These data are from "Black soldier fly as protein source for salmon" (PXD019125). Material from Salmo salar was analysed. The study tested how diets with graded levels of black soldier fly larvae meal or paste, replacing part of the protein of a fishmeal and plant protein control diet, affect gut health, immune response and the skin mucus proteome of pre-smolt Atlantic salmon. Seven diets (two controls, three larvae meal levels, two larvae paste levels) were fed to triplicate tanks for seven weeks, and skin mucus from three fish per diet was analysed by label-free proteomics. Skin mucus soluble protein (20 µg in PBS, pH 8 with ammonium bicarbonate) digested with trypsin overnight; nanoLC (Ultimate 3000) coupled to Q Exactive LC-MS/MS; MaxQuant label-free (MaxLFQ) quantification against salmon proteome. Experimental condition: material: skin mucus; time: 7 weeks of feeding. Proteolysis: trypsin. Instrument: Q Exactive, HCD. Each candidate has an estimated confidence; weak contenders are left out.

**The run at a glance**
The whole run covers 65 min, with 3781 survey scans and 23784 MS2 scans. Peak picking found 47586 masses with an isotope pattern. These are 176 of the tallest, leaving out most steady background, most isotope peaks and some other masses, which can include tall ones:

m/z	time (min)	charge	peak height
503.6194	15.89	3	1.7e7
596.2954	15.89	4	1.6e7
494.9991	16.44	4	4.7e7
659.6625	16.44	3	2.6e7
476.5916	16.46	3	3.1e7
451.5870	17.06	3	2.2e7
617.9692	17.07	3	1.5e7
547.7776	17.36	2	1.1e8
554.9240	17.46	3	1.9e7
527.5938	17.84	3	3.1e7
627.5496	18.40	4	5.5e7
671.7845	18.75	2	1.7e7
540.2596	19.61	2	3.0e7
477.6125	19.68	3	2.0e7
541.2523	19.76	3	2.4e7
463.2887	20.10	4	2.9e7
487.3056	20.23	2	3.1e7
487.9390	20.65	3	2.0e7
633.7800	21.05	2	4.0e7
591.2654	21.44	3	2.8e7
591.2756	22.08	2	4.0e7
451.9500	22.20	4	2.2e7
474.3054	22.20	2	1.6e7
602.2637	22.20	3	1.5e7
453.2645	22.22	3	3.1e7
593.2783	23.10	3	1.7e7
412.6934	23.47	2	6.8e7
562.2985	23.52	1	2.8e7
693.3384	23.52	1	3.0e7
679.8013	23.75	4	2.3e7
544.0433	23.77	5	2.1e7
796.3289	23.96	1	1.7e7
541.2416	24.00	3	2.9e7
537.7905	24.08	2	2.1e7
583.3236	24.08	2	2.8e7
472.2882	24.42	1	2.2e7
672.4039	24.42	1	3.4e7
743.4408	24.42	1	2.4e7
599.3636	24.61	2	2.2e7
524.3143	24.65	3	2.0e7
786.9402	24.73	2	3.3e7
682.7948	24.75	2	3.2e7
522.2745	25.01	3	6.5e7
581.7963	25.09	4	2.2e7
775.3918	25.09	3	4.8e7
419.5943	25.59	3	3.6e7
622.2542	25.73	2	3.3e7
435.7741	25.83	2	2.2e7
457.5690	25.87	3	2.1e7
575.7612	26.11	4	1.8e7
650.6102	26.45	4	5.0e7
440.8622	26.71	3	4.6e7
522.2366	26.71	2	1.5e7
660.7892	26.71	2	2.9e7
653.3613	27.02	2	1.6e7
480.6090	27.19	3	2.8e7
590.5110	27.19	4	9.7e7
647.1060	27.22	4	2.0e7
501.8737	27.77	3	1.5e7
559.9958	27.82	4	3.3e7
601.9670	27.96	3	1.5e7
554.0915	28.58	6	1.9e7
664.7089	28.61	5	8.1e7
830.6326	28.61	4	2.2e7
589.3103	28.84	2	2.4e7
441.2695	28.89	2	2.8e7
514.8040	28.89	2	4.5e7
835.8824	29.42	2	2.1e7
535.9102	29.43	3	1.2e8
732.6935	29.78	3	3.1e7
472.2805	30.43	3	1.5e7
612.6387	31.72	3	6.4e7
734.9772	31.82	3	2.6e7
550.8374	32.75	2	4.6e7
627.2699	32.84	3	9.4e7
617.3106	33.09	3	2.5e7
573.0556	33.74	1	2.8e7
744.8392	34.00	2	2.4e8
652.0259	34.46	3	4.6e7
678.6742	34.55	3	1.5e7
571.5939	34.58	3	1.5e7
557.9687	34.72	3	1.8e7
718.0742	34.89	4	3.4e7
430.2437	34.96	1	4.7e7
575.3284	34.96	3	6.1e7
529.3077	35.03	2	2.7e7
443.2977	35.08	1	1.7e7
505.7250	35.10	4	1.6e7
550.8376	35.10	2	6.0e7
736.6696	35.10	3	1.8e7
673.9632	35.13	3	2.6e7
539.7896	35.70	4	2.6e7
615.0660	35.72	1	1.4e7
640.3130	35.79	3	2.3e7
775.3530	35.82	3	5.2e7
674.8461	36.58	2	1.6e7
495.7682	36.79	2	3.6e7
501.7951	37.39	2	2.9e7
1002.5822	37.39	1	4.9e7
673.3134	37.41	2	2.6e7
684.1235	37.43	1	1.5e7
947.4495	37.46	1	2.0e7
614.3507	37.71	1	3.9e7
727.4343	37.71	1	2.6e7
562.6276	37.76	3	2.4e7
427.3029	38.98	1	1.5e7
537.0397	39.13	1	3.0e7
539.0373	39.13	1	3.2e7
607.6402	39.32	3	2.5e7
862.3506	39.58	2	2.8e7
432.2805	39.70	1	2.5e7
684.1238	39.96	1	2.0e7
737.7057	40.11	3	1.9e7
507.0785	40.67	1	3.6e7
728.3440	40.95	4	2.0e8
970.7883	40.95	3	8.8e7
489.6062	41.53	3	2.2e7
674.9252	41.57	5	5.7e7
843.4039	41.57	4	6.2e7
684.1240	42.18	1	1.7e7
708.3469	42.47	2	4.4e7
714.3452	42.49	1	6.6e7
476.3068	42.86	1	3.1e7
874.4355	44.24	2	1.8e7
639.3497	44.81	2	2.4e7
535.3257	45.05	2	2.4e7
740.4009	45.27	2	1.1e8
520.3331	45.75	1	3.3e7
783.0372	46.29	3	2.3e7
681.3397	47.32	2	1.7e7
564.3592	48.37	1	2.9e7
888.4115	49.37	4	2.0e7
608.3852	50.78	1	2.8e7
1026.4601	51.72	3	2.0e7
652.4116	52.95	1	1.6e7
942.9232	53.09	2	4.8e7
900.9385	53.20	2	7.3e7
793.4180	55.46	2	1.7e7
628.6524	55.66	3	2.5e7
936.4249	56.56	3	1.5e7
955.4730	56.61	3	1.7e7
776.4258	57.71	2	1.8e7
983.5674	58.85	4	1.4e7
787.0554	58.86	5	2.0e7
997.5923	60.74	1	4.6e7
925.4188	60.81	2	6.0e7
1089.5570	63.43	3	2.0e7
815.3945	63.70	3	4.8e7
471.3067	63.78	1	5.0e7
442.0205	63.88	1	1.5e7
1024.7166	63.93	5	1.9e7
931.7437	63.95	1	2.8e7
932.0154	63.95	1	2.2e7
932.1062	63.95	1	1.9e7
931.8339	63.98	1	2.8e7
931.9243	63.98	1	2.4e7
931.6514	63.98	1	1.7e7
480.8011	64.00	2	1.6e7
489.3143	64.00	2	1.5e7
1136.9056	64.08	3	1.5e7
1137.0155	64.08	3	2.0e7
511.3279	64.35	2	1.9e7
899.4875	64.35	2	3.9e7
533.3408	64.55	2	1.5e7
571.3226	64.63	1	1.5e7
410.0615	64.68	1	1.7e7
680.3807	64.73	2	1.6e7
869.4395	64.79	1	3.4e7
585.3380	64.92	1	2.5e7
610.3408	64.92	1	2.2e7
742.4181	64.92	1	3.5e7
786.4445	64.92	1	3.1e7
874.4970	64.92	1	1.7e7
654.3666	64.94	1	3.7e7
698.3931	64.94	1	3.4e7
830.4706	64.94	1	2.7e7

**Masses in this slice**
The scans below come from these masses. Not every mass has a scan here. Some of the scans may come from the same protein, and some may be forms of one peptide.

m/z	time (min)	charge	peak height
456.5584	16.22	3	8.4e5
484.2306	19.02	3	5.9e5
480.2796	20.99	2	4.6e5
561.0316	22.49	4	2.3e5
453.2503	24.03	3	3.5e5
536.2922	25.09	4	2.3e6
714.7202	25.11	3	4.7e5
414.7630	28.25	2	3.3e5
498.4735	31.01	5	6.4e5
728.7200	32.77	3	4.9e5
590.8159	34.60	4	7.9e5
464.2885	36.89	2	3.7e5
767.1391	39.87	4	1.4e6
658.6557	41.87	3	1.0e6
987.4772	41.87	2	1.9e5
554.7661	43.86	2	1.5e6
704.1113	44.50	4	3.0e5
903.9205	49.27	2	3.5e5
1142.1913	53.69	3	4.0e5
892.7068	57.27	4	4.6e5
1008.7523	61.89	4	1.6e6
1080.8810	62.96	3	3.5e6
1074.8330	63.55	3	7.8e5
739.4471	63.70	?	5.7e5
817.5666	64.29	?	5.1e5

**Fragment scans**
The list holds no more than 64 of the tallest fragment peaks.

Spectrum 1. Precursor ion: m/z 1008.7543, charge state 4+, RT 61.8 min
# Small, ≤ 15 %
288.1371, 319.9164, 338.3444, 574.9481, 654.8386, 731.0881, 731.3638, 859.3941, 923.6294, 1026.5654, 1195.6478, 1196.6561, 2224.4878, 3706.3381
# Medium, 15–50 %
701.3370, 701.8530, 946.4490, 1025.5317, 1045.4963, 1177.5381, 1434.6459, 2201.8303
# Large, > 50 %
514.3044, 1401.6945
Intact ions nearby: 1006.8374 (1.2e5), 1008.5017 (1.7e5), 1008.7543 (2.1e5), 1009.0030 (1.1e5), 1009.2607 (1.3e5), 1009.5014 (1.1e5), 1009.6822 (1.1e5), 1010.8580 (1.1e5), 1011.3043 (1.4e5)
Match: GLPISTIKQGAEPPTFTGWFQAWDPKMWETDPLER via the M+2 peak
Posterior probability: 40%
Alternative assignments: GLPISTIKQ(deam)GAEPPTFTGWFQAWDPKMWETDPLER via the M+1 peak - 20%; something unlisted - 40%
The 1 Da shift has two readings: isotope or deamidation.
Ions assigned (top candidate):
- y4, 514.3044
- y11, 1401.6945
- y8, 1045.4963
- y11 2+, 701.3370
- b12 isotope, 1196.6561
- b12, 1195.6478

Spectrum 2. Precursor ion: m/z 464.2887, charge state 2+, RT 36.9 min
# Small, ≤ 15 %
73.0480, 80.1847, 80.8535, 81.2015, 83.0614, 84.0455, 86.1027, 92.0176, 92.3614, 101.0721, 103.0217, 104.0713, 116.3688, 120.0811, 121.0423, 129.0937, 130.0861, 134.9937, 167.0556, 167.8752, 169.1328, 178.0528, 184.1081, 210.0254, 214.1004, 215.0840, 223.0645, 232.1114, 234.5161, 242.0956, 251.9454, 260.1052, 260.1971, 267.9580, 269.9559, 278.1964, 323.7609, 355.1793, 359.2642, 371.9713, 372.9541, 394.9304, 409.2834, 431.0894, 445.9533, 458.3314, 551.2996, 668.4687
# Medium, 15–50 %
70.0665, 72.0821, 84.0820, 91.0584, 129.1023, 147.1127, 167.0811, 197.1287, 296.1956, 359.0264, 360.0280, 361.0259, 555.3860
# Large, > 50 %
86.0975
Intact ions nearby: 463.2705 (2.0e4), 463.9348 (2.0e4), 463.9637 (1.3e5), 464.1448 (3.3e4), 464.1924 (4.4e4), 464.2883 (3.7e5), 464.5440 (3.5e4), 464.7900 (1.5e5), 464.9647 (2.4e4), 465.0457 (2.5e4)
Match: QMLPVVLK
Posterior probability: 99%
Ions assigned:
- imm. L/I, 86.0975
- y1-H2O, 129.1023
- y1, 147.1127
- imm. P, 70.0665
- y5, 555.3860
- imm. V, 72.0821
- imm. K-NH3, 84.0820
- int PV, 197.1287
- int PVV, 296.1956
- int PV-CO, 169.1328
- y2, 260.1971
- y5 2+, 278.1964
- y1-NH3, 130.0861
- y3, 359.2642
- b5-H2O, 551.2996
- b2-H2O, 242.0956
- imm. Q-NH3, 84.0455
- b3-H2O, 355.1793
- int LPVV, 409.2834
- a2, 232.1114
- y6, 668.4687
- y4, 458.3314
- b2, 260.1052
- a1, 101.0721

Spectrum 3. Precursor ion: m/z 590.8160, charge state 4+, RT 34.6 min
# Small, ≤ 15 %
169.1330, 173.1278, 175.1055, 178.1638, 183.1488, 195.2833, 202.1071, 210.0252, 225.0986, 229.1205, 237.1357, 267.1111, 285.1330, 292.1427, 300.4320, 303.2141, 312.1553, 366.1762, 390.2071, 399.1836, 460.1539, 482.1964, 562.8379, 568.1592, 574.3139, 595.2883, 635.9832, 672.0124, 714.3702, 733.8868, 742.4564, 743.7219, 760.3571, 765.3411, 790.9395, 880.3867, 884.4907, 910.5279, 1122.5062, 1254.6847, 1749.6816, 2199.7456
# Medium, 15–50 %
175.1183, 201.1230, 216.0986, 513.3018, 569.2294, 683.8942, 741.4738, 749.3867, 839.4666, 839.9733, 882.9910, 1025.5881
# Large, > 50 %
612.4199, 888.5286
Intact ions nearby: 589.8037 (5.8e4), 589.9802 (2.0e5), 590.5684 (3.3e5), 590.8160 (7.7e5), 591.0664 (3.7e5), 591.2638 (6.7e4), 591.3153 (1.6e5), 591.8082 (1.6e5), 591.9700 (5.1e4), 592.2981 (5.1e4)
Match: ISQEHSPVDLEVHFEPLVKR via the M+1 peak
Posterior probability: 99%
Ions assigned:
- y7, 888.5286
- y5, 612.4199
- y8, 1025.5881
- y6, 741.4738
- y8 2+, 513.3018
- y1, 175.1183
- y14 2+ isotope, 839.9733
- y14 2+, 839.4666
- y15 2+, 882.9910
- y19 3+, 749.3867
- b2, 201.1230
- y11 2+, 683.8942
- int SQ, 216.0986
- y2, 303.2141
- int SQEH, 482.1964
- int HF, 285.1330
- y13 2+, 790.9395
- a2, 173.1278
- int HS, 225.0986
- b3-NH3, 312.1553
- b5, 595.2883
- int VH, 237.1357
- y9 2+, 562.8379
- int EH, 267.1111
- int EVH, 366.1762

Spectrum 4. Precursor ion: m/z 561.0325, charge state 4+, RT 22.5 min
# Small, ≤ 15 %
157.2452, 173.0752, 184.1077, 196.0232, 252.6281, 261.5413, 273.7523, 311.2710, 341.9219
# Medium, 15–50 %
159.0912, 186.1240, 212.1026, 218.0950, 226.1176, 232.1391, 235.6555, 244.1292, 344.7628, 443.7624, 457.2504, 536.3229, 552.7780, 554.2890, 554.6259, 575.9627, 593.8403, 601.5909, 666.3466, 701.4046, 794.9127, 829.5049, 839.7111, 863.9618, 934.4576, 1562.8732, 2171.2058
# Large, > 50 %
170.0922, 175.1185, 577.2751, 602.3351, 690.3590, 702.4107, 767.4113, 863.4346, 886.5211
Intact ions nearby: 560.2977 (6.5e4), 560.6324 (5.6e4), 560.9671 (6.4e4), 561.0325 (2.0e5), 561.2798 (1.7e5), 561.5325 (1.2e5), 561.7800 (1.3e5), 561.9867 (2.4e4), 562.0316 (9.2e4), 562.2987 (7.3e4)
Match: NMAAQHGMVDDGKGKVQIWR
Posterior probability: 90%
Ions assigned:
- y7, 886.5211
- y4, 602.3351
- y1, 175.1185
- y15 2+, 863.4346
- y5, 701.4046
- y9 2+, 536.3229
- y3-NH3, 457.2504
- y15 3+, 575.9627
- y10 2+, 593.8403
- y14 2+, 794.9127
- a2, 218.0950
- y6, 829.5049
- y7 2+, 443.7624
- imm. W, 159.0912

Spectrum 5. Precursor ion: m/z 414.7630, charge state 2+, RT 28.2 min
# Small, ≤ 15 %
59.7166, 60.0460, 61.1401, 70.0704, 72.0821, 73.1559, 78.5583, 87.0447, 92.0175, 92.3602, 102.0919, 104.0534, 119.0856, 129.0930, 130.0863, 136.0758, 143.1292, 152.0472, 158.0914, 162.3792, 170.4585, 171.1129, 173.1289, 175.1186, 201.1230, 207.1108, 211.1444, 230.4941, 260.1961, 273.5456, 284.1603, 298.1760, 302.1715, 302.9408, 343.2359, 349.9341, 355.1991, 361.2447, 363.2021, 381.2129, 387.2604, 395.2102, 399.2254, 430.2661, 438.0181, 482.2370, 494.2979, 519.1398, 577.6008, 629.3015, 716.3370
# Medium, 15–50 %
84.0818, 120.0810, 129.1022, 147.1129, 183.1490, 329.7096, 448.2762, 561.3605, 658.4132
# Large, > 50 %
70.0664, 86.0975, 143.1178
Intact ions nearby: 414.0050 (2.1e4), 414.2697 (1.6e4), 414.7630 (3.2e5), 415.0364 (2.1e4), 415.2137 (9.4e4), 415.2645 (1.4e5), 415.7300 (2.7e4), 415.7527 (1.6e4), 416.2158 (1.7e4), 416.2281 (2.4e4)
Match: GLPISTIK
Posterior probability: 99%
Ions assigned:
- imm. L/I, 86.0975
- a2, 143.1178
- imm. P, 70.0664
- y6 2+, 329.7096
- int LP-CO, 183.1490
- y4, 448.2762
- y1-H2O, 129.1022
- y1, 147.1129
- y6, 658.4132
- y5, 561.3605
- imm. K-NH3, 84.0818
- int LP, 211.1444
- y1-NH3, 130.0863
- int PIST, 399.2254
- b2, 171.1129
- int IS-CO, 173.1289
- y2, 260.1961
- int IST-H2O, 284.1603
- y3, 361.2447
- int IS, 201.1230
- int PIS, 298.1760
- y4-H2O, 430.2661
- y3-H2O, 343.2359
- int IST, 302.1715

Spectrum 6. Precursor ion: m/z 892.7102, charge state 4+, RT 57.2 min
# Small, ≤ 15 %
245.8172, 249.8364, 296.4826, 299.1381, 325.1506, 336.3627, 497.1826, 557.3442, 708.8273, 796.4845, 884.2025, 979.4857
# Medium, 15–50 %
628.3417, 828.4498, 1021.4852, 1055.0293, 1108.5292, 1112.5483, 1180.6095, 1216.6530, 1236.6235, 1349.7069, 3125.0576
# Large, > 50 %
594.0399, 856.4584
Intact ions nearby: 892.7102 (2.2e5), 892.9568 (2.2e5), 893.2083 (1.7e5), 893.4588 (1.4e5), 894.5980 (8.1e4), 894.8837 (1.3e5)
Match: ATRAVEVEPSASFLNANDVFVLKSPDAMFVWR via the M+1 peak
Posterior probability: 60%
Alternative assignments: something unlisted - 40%
Ions assigned:
- b8, 856.4584
- y9, 1108.5292
- y11, 1349.7069
- y8, 1021.4852
- b6, 628.3417
- y18 2+, 1055.0293
- y10, 1236.6235
- b12-H2O, 1180.6095

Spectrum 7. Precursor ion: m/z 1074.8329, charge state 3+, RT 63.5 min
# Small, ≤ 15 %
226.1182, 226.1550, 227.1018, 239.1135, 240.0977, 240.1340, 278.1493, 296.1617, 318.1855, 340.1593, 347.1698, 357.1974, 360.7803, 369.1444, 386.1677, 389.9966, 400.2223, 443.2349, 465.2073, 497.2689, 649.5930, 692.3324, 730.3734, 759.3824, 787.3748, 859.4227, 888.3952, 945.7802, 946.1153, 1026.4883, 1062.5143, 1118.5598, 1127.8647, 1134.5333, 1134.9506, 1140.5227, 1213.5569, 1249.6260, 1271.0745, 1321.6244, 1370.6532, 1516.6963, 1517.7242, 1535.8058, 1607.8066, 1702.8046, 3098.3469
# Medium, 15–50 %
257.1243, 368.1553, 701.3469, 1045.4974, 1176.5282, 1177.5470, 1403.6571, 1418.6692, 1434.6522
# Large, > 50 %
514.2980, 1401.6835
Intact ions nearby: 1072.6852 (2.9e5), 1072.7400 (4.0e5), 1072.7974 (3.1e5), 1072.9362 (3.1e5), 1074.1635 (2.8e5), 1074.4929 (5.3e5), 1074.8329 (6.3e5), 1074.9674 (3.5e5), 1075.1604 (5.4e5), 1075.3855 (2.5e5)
Match: QGAEPPTFTGWFQ(deam)AWDPKMWETDPLER via the M+1 peak
Posterior probability: 75%
Alternative assignments: QGAEPPTFTGWFQAWDPKMWETDPLER via the M+2 peak - 15%
The 1 Da shift has two readings: isotope or deamidation.
Ions assigned (top candidate):
- y4, 514.2980
- y11, 1401.6835
- y11 2+, 701.3469
- y8, 1045.4974
- y9, 1176.5282
- y23 2+, 1418.6692
- b3, 257.1243
- b4-H2O, 368.1553
- int PK, 226.1550
- b4, 386.1677
- y7, 859.4227
- b3-NH3, 240.0977
- b3-H2O, 239.1135
- y6, 730.3734
- int EP, 227.1018
- y12, 1516.6963
- y21 2+, 1321.6244
- y13, 1702.8046
- y20 2+, 1271.0745
- y4-NH3, 497.2689
- int PKM, 357.1974
- int PPT-H2O, 278.1493
- b4-NH3, 369.1444
- y11-H2O 2+, 692.3324
- y3-NH3, 400.2223
- b5-H2O, 465.2073
- int PPT, 296.1617

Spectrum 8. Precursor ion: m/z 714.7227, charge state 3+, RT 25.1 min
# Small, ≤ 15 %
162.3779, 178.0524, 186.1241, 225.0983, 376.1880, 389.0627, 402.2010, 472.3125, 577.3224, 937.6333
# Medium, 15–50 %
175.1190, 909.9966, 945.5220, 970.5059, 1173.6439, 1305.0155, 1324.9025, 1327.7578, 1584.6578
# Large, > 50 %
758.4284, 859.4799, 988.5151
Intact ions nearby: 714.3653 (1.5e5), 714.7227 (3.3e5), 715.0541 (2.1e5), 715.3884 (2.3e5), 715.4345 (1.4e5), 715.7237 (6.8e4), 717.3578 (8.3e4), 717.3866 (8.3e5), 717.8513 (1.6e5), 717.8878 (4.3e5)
Match: VSHKEFVAAGKETGLQVWR
Posterior probability: 90%
Ions assigned:
- y7, 859.4799
- y8, 988.5151
- y6, 758.4284
- y8-H2O, 970.5059
- y16 2+, 909.9966
- y10, 1173.6439
- y1, 175.1190
- int GK, 186.1241
- int SH, 225.0983
- int EFV, 376.1880

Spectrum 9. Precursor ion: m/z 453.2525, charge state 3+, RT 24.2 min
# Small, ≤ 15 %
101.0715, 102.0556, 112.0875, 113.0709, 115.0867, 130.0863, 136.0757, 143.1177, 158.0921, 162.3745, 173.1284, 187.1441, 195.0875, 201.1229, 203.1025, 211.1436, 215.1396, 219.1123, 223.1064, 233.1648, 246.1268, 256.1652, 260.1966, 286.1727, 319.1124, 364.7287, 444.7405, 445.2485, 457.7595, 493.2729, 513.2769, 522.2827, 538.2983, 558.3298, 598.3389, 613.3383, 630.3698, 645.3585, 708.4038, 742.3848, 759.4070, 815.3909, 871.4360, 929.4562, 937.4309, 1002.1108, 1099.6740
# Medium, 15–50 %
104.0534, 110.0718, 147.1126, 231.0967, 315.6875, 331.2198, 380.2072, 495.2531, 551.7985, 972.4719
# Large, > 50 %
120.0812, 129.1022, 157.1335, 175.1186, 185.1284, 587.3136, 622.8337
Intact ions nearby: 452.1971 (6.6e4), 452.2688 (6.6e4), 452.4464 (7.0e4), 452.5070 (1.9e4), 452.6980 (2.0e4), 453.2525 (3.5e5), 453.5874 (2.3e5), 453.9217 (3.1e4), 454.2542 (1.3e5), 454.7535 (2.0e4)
Match: LAAITEEGLERR
Posterior probability: 99%
Ions assigned:
- a2, 157.1335
- b2, 185.1284
- y10 2+, 587.3136
- y1, 175.1186
- y11 2+, 622.8337
- y8 2+, 495.2531
- y9 2+, 551.7985
- y5 2+, 315.6875
- y8-NH3, 972.4719
- int TE, 231.0967
- y6 2+, 380.2072
- y2, 331.2198
- y6-NH3, 742.3848
- b3, 256.1652
- imm. R-NH3, 112.0875
- y5-NH3, 613.3383
- int TE-CO, 203.1025
- y1-NH3, 158.0921
- imm. E, 102.0556
- int IT, 215.1396
- y5, 630.3698
- y6, 759.4070
- int IT-CO, 187.1441

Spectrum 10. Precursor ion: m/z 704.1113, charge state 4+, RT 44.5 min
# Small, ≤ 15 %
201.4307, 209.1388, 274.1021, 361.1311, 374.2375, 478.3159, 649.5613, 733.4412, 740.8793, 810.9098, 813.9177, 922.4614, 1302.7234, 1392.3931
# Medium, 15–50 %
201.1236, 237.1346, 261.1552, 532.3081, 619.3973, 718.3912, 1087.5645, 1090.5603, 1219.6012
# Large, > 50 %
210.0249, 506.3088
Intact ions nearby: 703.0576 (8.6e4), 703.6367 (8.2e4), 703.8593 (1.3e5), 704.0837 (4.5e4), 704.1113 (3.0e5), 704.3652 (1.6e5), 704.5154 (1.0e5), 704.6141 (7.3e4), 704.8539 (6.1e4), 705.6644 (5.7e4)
Match: HVVGILGGSASDVSEGKEPAGFWSALGGK via the M+1 peak
Posterior probability: 90%
Ions assigned:
- b5, 506.3088
- y11, 1090.5603
- y7, 718.3912
- y3, 261.1552
- b2, 237.1346
- y6, 532.3081
- b6, 619.3973
- y12, 1219.6012
- a2, 209.1388
- a5, 478.3159
- y16 2+, 810.9098
- y4, 374.2375
- b8, 733.4412
- y9, 922.4614
- int ASD, 274.1021

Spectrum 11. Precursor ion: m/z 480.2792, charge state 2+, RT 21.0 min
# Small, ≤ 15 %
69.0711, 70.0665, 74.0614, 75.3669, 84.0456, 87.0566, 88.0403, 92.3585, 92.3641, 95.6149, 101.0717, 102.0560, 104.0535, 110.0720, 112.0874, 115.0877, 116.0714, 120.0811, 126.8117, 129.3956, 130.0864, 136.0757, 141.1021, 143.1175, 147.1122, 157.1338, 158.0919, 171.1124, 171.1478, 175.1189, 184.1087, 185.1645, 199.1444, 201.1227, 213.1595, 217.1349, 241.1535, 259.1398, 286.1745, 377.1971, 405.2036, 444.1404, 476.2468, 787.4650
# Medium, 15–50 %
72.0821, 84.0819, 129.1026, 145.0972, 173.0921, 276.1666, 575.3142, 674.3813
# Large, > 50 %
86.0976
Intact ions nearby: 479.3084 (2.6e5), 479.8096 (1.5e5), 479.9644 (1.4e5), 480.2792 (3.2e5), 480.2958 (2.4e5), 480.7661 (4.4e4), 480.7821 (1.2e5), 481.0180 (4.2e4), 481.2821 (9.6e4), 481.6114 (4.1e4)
Match: TAIVVAETR
Posterior probability: 99%
Ions assigned:
- imm. L/I, 86.0976
- b2, 173.0921
- a2, 145.0972
- y5, 575.3142
- y6, 674.3813
- imm. V, 72.0821
- y2, 276.1666
- y1, 175.1189
- y4, 476.2468
- b3, 286.1745
- int IV-CO, 185.1645
- a1, 74.0614
- int IV, 213.1595
- y7, 787.4650
- imm. E-H2O, 84.0456
- imm. E, 102.0560
- y2-NH3, 259.1398
- y1-NH3, 158.0919
- int VA-CO, 143.1175
- int VA, 171.1124
- imm. R-NH3, 112.0874
- int VV, 199.1444
- y3, 405.2036
- int VV-CO, 171.1478

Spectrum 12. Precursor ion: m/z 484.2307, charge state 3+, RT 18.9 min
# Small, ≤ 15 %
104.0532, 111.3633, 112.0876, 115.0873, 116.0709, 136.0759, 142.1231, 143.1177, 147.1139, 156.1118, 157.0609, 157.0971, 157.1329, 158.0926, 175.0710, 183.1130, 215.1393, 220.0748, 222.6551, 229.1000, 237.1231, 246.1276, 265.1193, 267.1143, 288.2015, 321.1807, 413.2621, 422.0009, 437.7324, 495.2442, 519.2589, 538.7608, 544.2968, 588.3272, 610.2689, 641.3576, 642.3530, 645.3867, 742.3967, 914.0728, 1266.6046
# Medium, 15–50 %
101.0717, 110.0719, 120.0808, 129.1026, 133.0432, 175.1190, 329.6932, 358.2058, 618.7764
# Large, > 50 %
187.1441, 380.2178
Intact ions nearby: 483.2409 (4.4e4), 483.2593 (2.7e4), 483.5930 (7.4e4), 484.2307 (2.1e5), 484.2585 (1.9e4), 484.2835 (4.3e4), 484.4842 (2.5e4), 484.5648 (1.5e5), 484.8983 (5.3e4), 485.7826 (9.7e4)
Match: TLC(cam)SDDTPMVRR
Posterior probability: 99%
Ions assigned:
- a2, 187.1441
- y6 2+, 380.2178
- y1, 175.1190
- y10 2+, 618.7764
- imm. C(cam), 133.0432
- y5 2+, 329.6932
- b2, 215.1393
- y5-NH3, 641.3576
- y7 2+, 437.7324
- y9 2+, 538.7608
- imm. R-NH3, 112.0876
- y10-NH3 2+, 610.2689
- y5-NH3 2+, 321.1807
- y4-NH3, 544.2968
- y6-NH3, 742.3967
- y8 2+, 495.2442
- int PM, 229.1000
- y3-NH3, 413.2621
- imm. M, 104.0532
- y1-NH3, 158.0926

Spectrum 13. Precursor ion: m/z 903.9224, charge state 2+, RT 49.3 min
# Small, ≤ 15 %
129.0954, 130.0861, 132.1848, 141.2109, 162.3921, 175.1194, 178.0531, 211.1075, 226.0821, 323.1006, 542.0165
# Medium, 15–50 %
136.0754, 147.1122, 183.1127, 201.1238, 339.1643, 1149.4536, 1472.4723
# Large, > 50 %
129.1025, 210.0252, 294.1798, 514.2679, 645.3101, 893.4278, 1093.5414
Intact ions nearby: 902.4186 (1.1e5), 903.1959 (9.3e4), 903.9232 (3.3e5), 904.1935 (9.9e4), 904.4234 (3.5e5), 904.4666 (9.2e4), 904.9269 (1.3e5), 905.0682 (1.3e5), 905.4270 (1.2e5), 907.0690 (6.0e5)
Match: EVQNNESITFMGYFK
Posterior probability: 90%
Ions assigned:
- y1-H2O, 129.1025
- y7, 893.4278
- y4, 514.2679
- y9, 1093.5414
- y5, 645.3101
- y2, 294.1798
- imm. Y, 136.0754
- a2, 201.1238
- b3-H2O, 339.1643
- y1, 147.1122
- b2-H2O, 211.1075
- y1-NH3, 130.0861

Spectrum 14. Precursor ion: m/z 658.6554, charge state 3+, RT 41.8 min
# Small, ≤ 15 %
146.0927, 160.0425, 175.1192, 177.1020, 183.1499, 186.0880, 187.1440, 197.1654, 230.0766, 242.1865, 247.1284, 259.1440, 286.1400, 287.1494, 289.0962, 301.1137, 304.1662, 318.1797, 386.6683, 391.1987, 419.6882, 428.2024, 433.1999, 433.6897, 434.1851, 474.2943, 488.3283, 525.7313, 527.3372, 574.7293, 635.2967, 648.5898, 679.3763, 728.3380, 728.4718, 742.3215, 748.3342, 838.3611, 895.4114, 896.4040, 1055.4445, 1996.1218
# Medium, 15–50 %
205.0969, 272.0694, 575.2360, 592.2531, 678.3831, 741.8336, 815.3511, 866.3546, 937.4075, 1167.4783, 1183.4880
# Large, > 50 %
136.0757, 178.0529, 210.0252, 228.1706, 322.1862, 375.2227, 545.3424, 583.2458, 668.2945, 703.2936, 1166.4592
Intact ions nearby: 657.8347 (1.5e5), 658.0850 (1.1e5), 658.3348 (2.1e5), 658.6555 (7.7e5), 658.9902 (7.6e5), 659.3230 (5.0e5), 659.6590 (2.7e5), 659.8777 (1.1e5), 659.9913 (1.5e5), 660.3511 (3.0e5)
Match: QC(cam)FRQYANDIGFVKLD
Posterior probability: 90%
Ions assigned:
- b9-H2O 2+, 583.2458
- imm. Y, 136.0757
- y3, 375.2227
- b5-NH3, 703.2936
- b11-H2O 2+, 668.2945
- b9-NH3, 1166.4592
- int VK, 228.1706
- b4-NH3, 575.2360
- b6-NH3, 866.3546
- y6, 678.3831
- b7-NH3, 937.4075
- b9, 1183.4880
- b12-H2O 2+, 741.8336
- b9 2+, 592.2531
- b2-NH3, 272.0694
- int GF, 205.0969
- b12-NH3 2+, 742.3215
- y4, 474.2943
- int ND, 230.0766
- y2, 247.1284
- int GFV, 304.1662
- int GF-CO, 177.1020
- int AND, 301.1137
- b6-H2O 2+, 433.1999
- b8-H2O 2+, 525.7313
- int AN, 186.0880
- b2, 289.0962
- int DIG, 286.1400
- int IGF, 318.1797
- int KL, 242.1865
- b6-NH3 2+, 433.6897

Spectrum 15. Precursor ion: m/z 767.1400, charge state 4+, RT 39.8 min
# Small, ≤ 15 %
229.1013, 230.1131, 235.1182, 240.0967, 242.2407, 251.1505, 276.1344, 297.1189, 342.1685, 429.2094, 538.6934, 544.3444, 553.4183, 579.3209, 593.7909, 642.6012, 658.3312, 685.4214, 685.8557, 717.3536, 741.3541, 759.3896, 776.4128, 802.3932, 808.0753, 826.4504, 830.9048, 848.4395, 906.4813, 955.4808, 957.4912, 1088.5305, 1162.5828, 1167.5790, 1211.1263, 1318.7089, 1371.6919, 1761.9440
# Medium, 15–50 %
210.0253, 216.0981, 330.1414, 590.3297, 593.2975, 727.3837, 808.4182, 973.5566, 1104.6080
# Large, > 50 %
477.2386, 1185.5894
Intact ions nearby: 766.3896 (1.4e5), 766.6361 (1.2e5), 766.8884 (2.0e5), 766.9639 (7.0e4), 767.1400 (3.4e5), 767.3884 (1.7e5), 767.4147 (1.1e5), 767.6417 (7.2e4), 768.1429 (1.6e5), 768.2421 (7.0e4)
Match: VTQGQEPPHLMSLFQGKPMMVHIGGTSR via the M+2 peak
Posterior probability: 90%
Ions assigned:
- y11, 1185.5894
- y5, 477.2386
- y7, 727.3837
- y11 2+, 593.2975
- int GGT, 216.0981
- y6, 590.3297
- y13 2+, 685.8557
- y9, 957.4912
- y10, 1088.5305
- y22 2+, 1211.1263
- y11-H2O, 1167.5790
- y21 2+, 1162.5828
- y8, 826.4504
- int FQ, 276.1344
- int PH, 235.1182
- int HL, 251.1505
- int TQ, 230.1131
- int PM, 229.1013

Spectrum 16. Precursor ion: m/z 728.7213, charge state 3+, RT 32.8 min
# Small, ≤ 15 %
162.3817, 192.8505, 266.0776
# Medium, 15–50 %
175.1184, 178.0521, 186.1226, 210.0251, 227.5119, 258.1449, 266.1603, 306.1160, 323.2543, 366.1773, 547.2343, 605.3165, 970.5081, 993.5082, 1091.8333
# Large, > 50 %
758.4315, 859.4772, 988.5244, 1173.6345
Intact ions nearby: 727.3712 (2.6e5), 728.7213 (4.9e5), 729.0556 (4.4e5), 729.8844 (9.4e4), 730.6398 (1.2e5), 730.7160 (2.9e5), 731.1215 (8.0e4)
Relative to scan 8, the neutral mass is about 42.00 Da heavier. Shared peaks include that scan's y1, y6, y7, y8 and y10.
Match: (ac)-VSHKEFVAAGKETGLQVWR
Posterior probability: 90%
Ions assigned:
- y7, 859.4772
- y8, 988.5244
- y10, 1173.6345
- y6, 758.4315
- y8-H2O, 970.5081
- b9-H2O, 993.5082
- int KE, 258.1449
- int GK, 186.1226
- y1, 175.1184
- b3, 366.1773
- int HK, 266.1603

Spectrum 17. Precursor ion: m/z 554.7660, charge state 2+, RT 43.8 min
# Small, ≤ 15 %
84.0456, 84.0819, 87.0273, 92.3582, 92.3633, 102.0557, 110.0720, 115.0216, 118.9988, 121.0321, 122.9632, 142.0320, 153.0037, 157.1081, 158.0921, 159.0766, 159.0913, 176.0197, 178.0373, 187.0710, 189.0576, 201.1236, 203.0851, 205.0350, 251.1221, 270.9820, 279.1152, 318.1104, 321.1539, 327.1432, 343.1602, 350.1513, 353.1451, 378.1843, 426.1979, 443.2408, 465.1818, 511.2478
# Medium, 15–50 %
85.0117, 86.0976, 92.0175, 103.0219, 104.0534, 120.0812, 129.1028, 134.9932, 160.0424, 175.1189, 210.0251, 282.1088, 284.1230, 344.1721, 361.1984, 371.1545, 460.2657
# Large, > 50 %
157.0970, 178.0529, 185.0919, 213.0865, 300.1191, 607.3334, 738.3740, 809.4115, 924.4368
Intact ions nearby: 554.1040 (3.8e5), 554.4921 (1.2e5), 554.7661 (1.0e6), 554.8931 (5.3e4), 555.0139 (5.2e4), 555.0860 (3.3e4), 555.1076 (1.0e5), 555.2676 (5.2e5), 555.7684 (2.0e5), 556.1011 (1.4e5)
Match: SPDAMFVWR
Posterior probability: 99%
Ions assigned:
- a2, 157.0970
- y4, 607.3334
- y6, 809.4115
- y7, 924.4368
- int PD, 213.0865
- b3, 300.1191
- y5, 738.3740
- b2, 185.0919
- y1, 175.1189
- int PDA, 284.1230
- y2-NH3, 344.1721
- y3, 460.2657
- y2, 361.1984
- b4, 371.1545
- imm. M, 104.0534
- imm. F, 120.0812
- b3-H2O, 282.1088
- imm. W, 159.0913
- y1-NH3, 158.0921
- y8 2+, 511.2478
- int DAM, 318.1104
- int DA, 187.0710
- int MF, 279.1152
- y1-H2O, 157.1081
- int AM, 203.0851
- int DAMF, 465.1818
- int AMF, 350.1513
- a4, 343.1602
- y3-NH3, 443.2408
- int DA-CO, 159.0766
- int MF-CO, 251.1221
- b4-H2O, 353.1451
- int MFV, 378.1843

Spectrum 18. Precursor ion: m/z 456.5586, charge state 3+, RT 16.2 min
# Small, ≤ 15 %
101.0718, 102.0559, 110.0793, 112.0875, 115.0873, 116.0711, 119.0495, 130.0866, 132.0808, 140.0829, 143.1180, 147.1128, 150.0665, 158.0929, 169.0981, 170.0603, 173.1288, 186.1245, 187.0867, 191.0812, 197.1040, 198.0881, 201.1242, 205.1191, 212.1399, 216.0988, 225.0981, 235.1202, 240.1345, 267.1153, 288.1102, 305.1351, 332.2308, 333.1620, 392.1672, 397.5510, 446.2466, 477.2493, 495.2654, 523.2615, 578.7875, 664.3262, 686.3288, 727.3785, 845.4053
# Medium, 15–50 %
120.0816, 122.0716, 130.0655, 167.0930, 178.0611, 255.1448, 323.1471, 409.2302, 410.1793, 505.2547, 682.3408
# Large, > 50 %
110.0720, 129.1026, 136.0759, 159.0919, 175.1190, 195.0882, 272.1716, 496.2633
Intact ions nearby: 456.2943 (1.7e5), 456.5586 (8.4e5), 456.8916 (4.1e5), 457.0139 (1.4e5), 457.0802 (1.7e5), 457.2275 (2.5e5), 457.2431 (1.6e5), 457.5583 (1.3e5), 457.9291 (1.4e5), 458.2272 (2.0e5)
Match: GHQSLYWSHPR
Posterior probability: 99%
Ions assigned:
- imm. W, 159.0919
- imm. Y, 136.0759
- imm. H, 110.0720
- b2, 195.0882
- y4, 496.2633
- y2, 272.1716
- y1, 175.1190
- y5, 682.3408
- a2, 167.0930
- b3, 323.1471
- y3, 409.2302
- b5-H2O, 505.2547
- b4, 410.1793
- y2-NH3, 255.1448
- y6, 845.4053
- int SH, 225.0981
- b5, 523.2615
- int SL-CO, 173.1288
- b4-H2O, 392.1672
- imm. Q, 101.0718
- a5, 495.2654
- b6, 686.3288
- b3-H2O, 305.1351
- int QS-H2O, 198.0881
- int SH-CO, 197.1040
- int QS, 216.0988
- imm. R-NH3, 112.0875
- y5-NH3 2+, 333.1620
- int SL, 201.1242
- y1-NH3, 158.0929
- y3 2+, 205.1191
- y9-NH3 2+, 578.7875
- y5-H2O, 664.3262
- int HP, 235.1202

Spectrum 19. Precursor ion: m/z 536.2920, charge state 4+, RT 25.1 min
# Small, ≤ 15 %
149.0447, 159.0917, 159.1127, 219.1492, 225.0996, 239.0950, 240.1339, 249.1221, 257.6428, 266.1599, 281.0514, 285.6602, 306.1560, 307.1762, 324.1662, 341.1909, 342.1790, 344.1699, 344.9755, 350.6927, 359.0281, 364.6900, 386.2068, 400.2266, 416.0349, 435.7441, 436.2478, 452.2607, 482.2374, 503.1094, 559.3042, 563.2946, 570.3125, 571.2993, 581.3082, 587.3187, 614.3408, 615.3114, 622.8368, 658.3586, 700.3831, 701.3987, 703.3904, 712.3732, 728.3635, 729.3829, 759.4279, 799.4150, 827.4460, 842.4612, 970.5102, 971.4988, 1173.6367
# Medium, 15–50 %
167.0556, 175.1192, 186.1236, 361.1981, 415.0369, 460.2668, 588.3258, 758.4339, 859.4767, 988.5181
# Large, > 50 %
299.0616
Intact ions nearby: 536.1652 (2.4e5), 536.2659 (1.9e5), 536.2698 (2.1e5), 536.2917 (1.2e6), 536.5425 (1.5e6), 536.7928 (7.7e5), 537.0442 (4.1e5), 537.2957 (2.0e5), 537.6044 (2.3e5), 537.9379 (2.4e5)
The same neutral mass as scan 8, at another charge and at about the same time. Recurring here: scan 8's y1, y6, y7, y8 and y10.
Match: VSHKEFVAAGKETGLQVWR
Posterior probability: 99%
Ions assigned:
- y7, 859.4767
- y3, 460.2668
- y4, 588.3258
- y8, 988.5181
- y2, 361.1981
- y1, 175.1192
- y6, 758.4339
- int GK, 186.1236
- y4-NH3, 571.2993
- y12 2+, 658.3586
- b6, 728.3635
- int SH, 225.0996
- b5, 581.3082
- y2-NH3, 344.1699
- imm. W, 159.0917
- y8-NH3, 971.4988
- b7, 827.4460
- b3, 324.1662
- a2, 159.1127
- y8-H2O, 970.5102
- y10, 1173.6367
- b3-H2O, 306.1560
- b6 2+, 364.6900
- b5-H2O, 563.2946
- y10 2+, 587.3187
- int HK, 266.1599
- y11 2+, 622.8368
- y7-NH3, 842.4612
- int SHKE, 482.2374
- b14-H2O 2+, 712.3732
- b4, 452.2607
- y4-H2O, 570.3125

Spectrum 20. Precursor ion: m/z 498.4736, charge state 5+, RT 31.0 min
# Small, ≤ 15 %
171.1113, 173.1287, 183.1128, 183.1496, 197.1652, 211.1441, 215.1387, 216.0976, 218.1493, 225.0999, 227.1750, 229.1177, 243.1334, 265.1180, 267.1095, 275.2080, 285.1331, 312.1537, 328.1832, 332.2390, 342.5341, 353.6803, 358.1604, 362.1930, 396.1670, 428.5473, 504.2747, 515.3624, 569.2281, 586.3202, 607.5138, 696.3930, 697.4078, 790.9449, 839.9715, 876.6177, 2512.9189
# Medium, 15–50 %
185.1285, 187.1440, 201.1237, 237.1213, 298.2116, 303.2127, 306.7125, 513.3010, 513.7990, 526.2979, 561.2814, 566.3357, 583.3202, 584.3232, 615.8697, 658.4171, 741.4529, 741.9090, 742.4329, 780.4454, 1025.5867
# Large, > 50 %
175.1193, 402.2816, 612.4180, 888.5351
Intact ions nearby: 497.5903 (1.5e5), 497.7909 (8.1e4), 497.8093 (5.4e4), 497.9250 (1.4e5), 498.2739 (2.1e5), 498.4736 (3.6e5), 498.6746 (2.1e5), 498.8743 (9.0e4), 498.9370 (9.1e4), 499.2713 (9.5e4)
Match: KISQEHSPVDLEVHFEPLVKR via the M+1 peak
Posterior probability: 99%
Ions assigned:
- y5, 612.4180
- y3, 402.2816
- y7, 888.5351
- y1, 175.1193
- y8 2+ isotope, 513.7990
- y6, 741.4529
- y8, 1025.5867
- y2, 303.2127
- int IS, 201.1237
- y5 2+, 306.7125
- y8 2+, 513.3010
- b10 2+, 561.2814
- b5, 586.3202
- y8 3+, 342.5341
- int LE-CO, 215.1387
- int PVD, 312.1537
- b6-NH3 2+, 353.6803
- int DLE, 358.1604
- y13 2+, 790.9449
- y4, 515.3624
- int HF, 285.1331
- int DL, 229.1177
- int SQ, 216.0976
- int HS, 225.0999
- int IS-CO, 173.1287
- b6 2+, 362.1930
- int PL-CO, 183.1496
- int EH, 267.1095
- int VDL, 328.1832
- int IS-H2O, 183.1128
- int LE, 243.1334
- int PL, 211.1441

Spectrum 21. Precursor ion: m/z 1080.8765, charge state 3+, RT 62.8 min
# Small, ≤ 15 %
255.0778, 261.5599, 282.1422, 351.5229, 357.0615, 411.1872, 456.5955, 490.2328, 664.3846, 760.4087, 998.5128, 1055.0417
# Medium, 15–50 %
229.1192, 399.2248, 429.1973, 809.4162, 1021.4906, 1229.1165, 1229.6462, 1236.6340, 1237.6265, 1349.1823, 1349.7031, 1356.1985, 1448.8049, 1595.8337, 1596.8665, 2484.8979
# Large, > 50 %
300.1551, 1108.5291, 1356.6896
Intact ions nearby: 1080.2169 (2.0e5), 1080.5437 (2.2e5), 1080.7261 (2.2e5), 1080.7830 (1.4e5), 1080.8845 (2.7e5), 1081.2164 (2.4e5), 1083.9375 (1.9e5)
Match: AVEVEPSASFLNAN(deam)DVFVLKSPDAMFVWR via the M+1 peak
Posterior probability: 75%
Alternative assignments: AVEVEPSASFLN(deam)ANDVFVLKSPDAMFVWR via the M+1 peak - 10%; something unlisted - 15%
Ions assigned (top candidate):
- b3, 300.1551
- y9, 1108.5291
- y24 2+, 1356.6896
- y8, 1021.4906
- y6, 809.4162
- y13, 1595.8337
- y11, 1349.7031
- b4, 399.2248
- y21 2+, 1229.1165
- int VE, 229.1192
- y10, 1236.6340
- y17 2+, 998.5128
- int PSASF, 490.2328
- b3-H2O, 282.1422

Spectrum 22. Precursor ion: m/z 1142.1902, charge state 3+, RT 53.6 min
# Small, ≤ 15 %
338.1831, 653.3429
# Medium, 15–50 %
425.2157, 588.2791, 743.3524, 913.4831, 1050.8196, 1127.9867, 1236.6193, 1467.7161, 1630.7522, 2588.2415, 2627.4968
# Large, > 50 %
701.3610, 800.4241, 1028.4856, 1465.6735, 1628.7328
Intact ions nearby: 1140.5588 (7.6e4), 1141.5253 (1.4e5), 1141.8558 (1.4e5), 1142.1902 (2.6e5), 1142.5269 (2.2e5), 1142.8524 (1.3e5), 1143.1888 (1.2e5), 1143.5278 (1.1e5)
Match: VEDGDKVAVDPSSYGQFYGGDC(cam)YLVLYSYR via the M+2 peak
Posterior probability: 90%
Ions assigned:
- y5, 701.3610
- y12, 1465.6735
- b10, 1028.4856
- y13, 1628.7328
- y6, 800.4241
- y4, 588.2791
- b7, 743.3524
- b16-NH3, 1630.7522
- y3, 425.2157
- y9, 1236.6193
- y2, 338.1831

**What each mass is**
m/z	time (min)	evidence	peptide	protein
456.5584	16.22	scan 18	GHQSLYWSHPR	RS29
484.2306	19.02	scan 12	TLC(cam)SDDTPMVRR	ppp2r1bb
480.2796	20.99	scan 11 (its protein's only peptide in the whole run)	TAIVVAETR	EF2 (rests on one peptide)
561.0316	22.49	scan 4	NMAAQHGMVDDGKGKVQIWR	Macrophage-capping protein (A0A1S3LWQ4)
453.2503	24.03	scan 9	LAAITEEGLERR	PSB6
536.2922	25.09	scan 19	VSHKEFVAAGKETGLQVWR	Macrophage-capping protein (A0A1S3LWQ4)
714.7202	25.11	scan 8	VSHKEFVAAGKETGLQVWR	Macrophage-capping protein (A0A1S3LWQ4)
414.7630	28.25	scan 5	GLPISTIK	Macrophage-capping protein (A0A1S3LWQ4)
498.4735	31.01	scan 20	KISQEHSPVDLEVHFEPLVKR via the M+1 peak	ppp2r1bb
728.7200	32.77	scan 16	(ac)-VSHKEFVAAGKETGLQVWR	Macrophage-capping protein (A0A1S3LWQ4)
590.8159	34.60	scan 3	ISQEHSPVDLEVHFEPLVKR via the M+1 peak	ppp2r1bb
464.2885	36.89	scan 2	QMLPVVLK	ppp2r1bb
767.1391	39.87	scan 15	VTQGQEPPHLMSLFQGKPMMVHIGGTSR via the M+2 peak	Macrophage-capping protein (A0A1S3LWQ4)
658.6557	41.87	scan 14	QC(cam)FRQYANDIGFVKLD	RS29
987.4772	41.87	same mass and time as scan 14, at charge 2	QC(cam)FRQYANDIGFVKLD	RS29
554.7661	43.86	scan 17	SPDAMFVWR	Macrophage-capping protein (A0A1S3LWQ4)
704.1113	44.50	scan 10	HVVGILGGSASDVSEGKEPAGFWSALGGK via the M+1 peak	Macrophage-capping protein (A0A1S3LWQ4)
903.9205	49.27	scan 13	EVQNNESITFMGYFK	Macrophage-capping protein (A0A1S3LWQ4)
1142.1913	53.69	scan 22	VEDGDKVAVDPSSYGQFYGGDC(cam)YLVLYSYR via the M+2 peak	Macrophage-capping protein (A0A1S3LWQ4)
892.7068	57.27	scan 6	ATRAVEVEPSASFLNANDVFVLKSPDAMFVWR via the M+1 peak (uncertain)	Macrophage-capping protein (A0A1S3LWQ4), if the peptide is right
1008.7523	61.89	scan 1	GLPISTIKQGAEPPTFTGWFQAWDPKMWETDPLER via the M+2 peak (only a guess)	Macrophage-capping protein (A0A1S3LWQ4), if the peptide is right
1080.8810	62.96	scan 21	AVEVEPSASFLNAN(deam)DVFVLKSPDAMFVWR via the M+1 peak (uncertain)	Macrophage-capping protein (A0A1S3LWQ4)
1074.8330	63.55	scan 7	QGAEPPTFTGWFQ(deam)AWDPKMWETDPLER via the M+1 peak (uncertain)	Macrophage-capping protein (A0A1S3LWQ4)
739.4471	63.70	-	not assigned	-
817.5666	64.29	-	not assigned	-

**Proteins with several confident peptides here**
- Scans 2, 3, 12 and 20: 4 peptides of Serine/threonine-protein phosphatase 2A 65 kDa regulatory subunit A beta isoform (ppp2r1bb, A0ABM3DKJ3). These scans cover residues 120-140, 178-189 and 526-533 of its 595 residues.
- Scans 4, 5, 7, 8, 10, 13, 15, 16, 17, 19, 21 and 22: 10 peptides of Macrophage-capping protein (LOC106568976, A0A1S3LWQ4). These scans cover residues 2-20, 92-106, 376-425, 470-497, 522-550, 564-592 and 681-715 of its 720 residues. Scans 1 and 6 may belong here too.
- Scans 14 and 18: 2 peptides of Small ribosomal subunit protein uS14 (RS29, B5XAB9). These scans cover residues 2-12 and 41-56 of its 56 residues.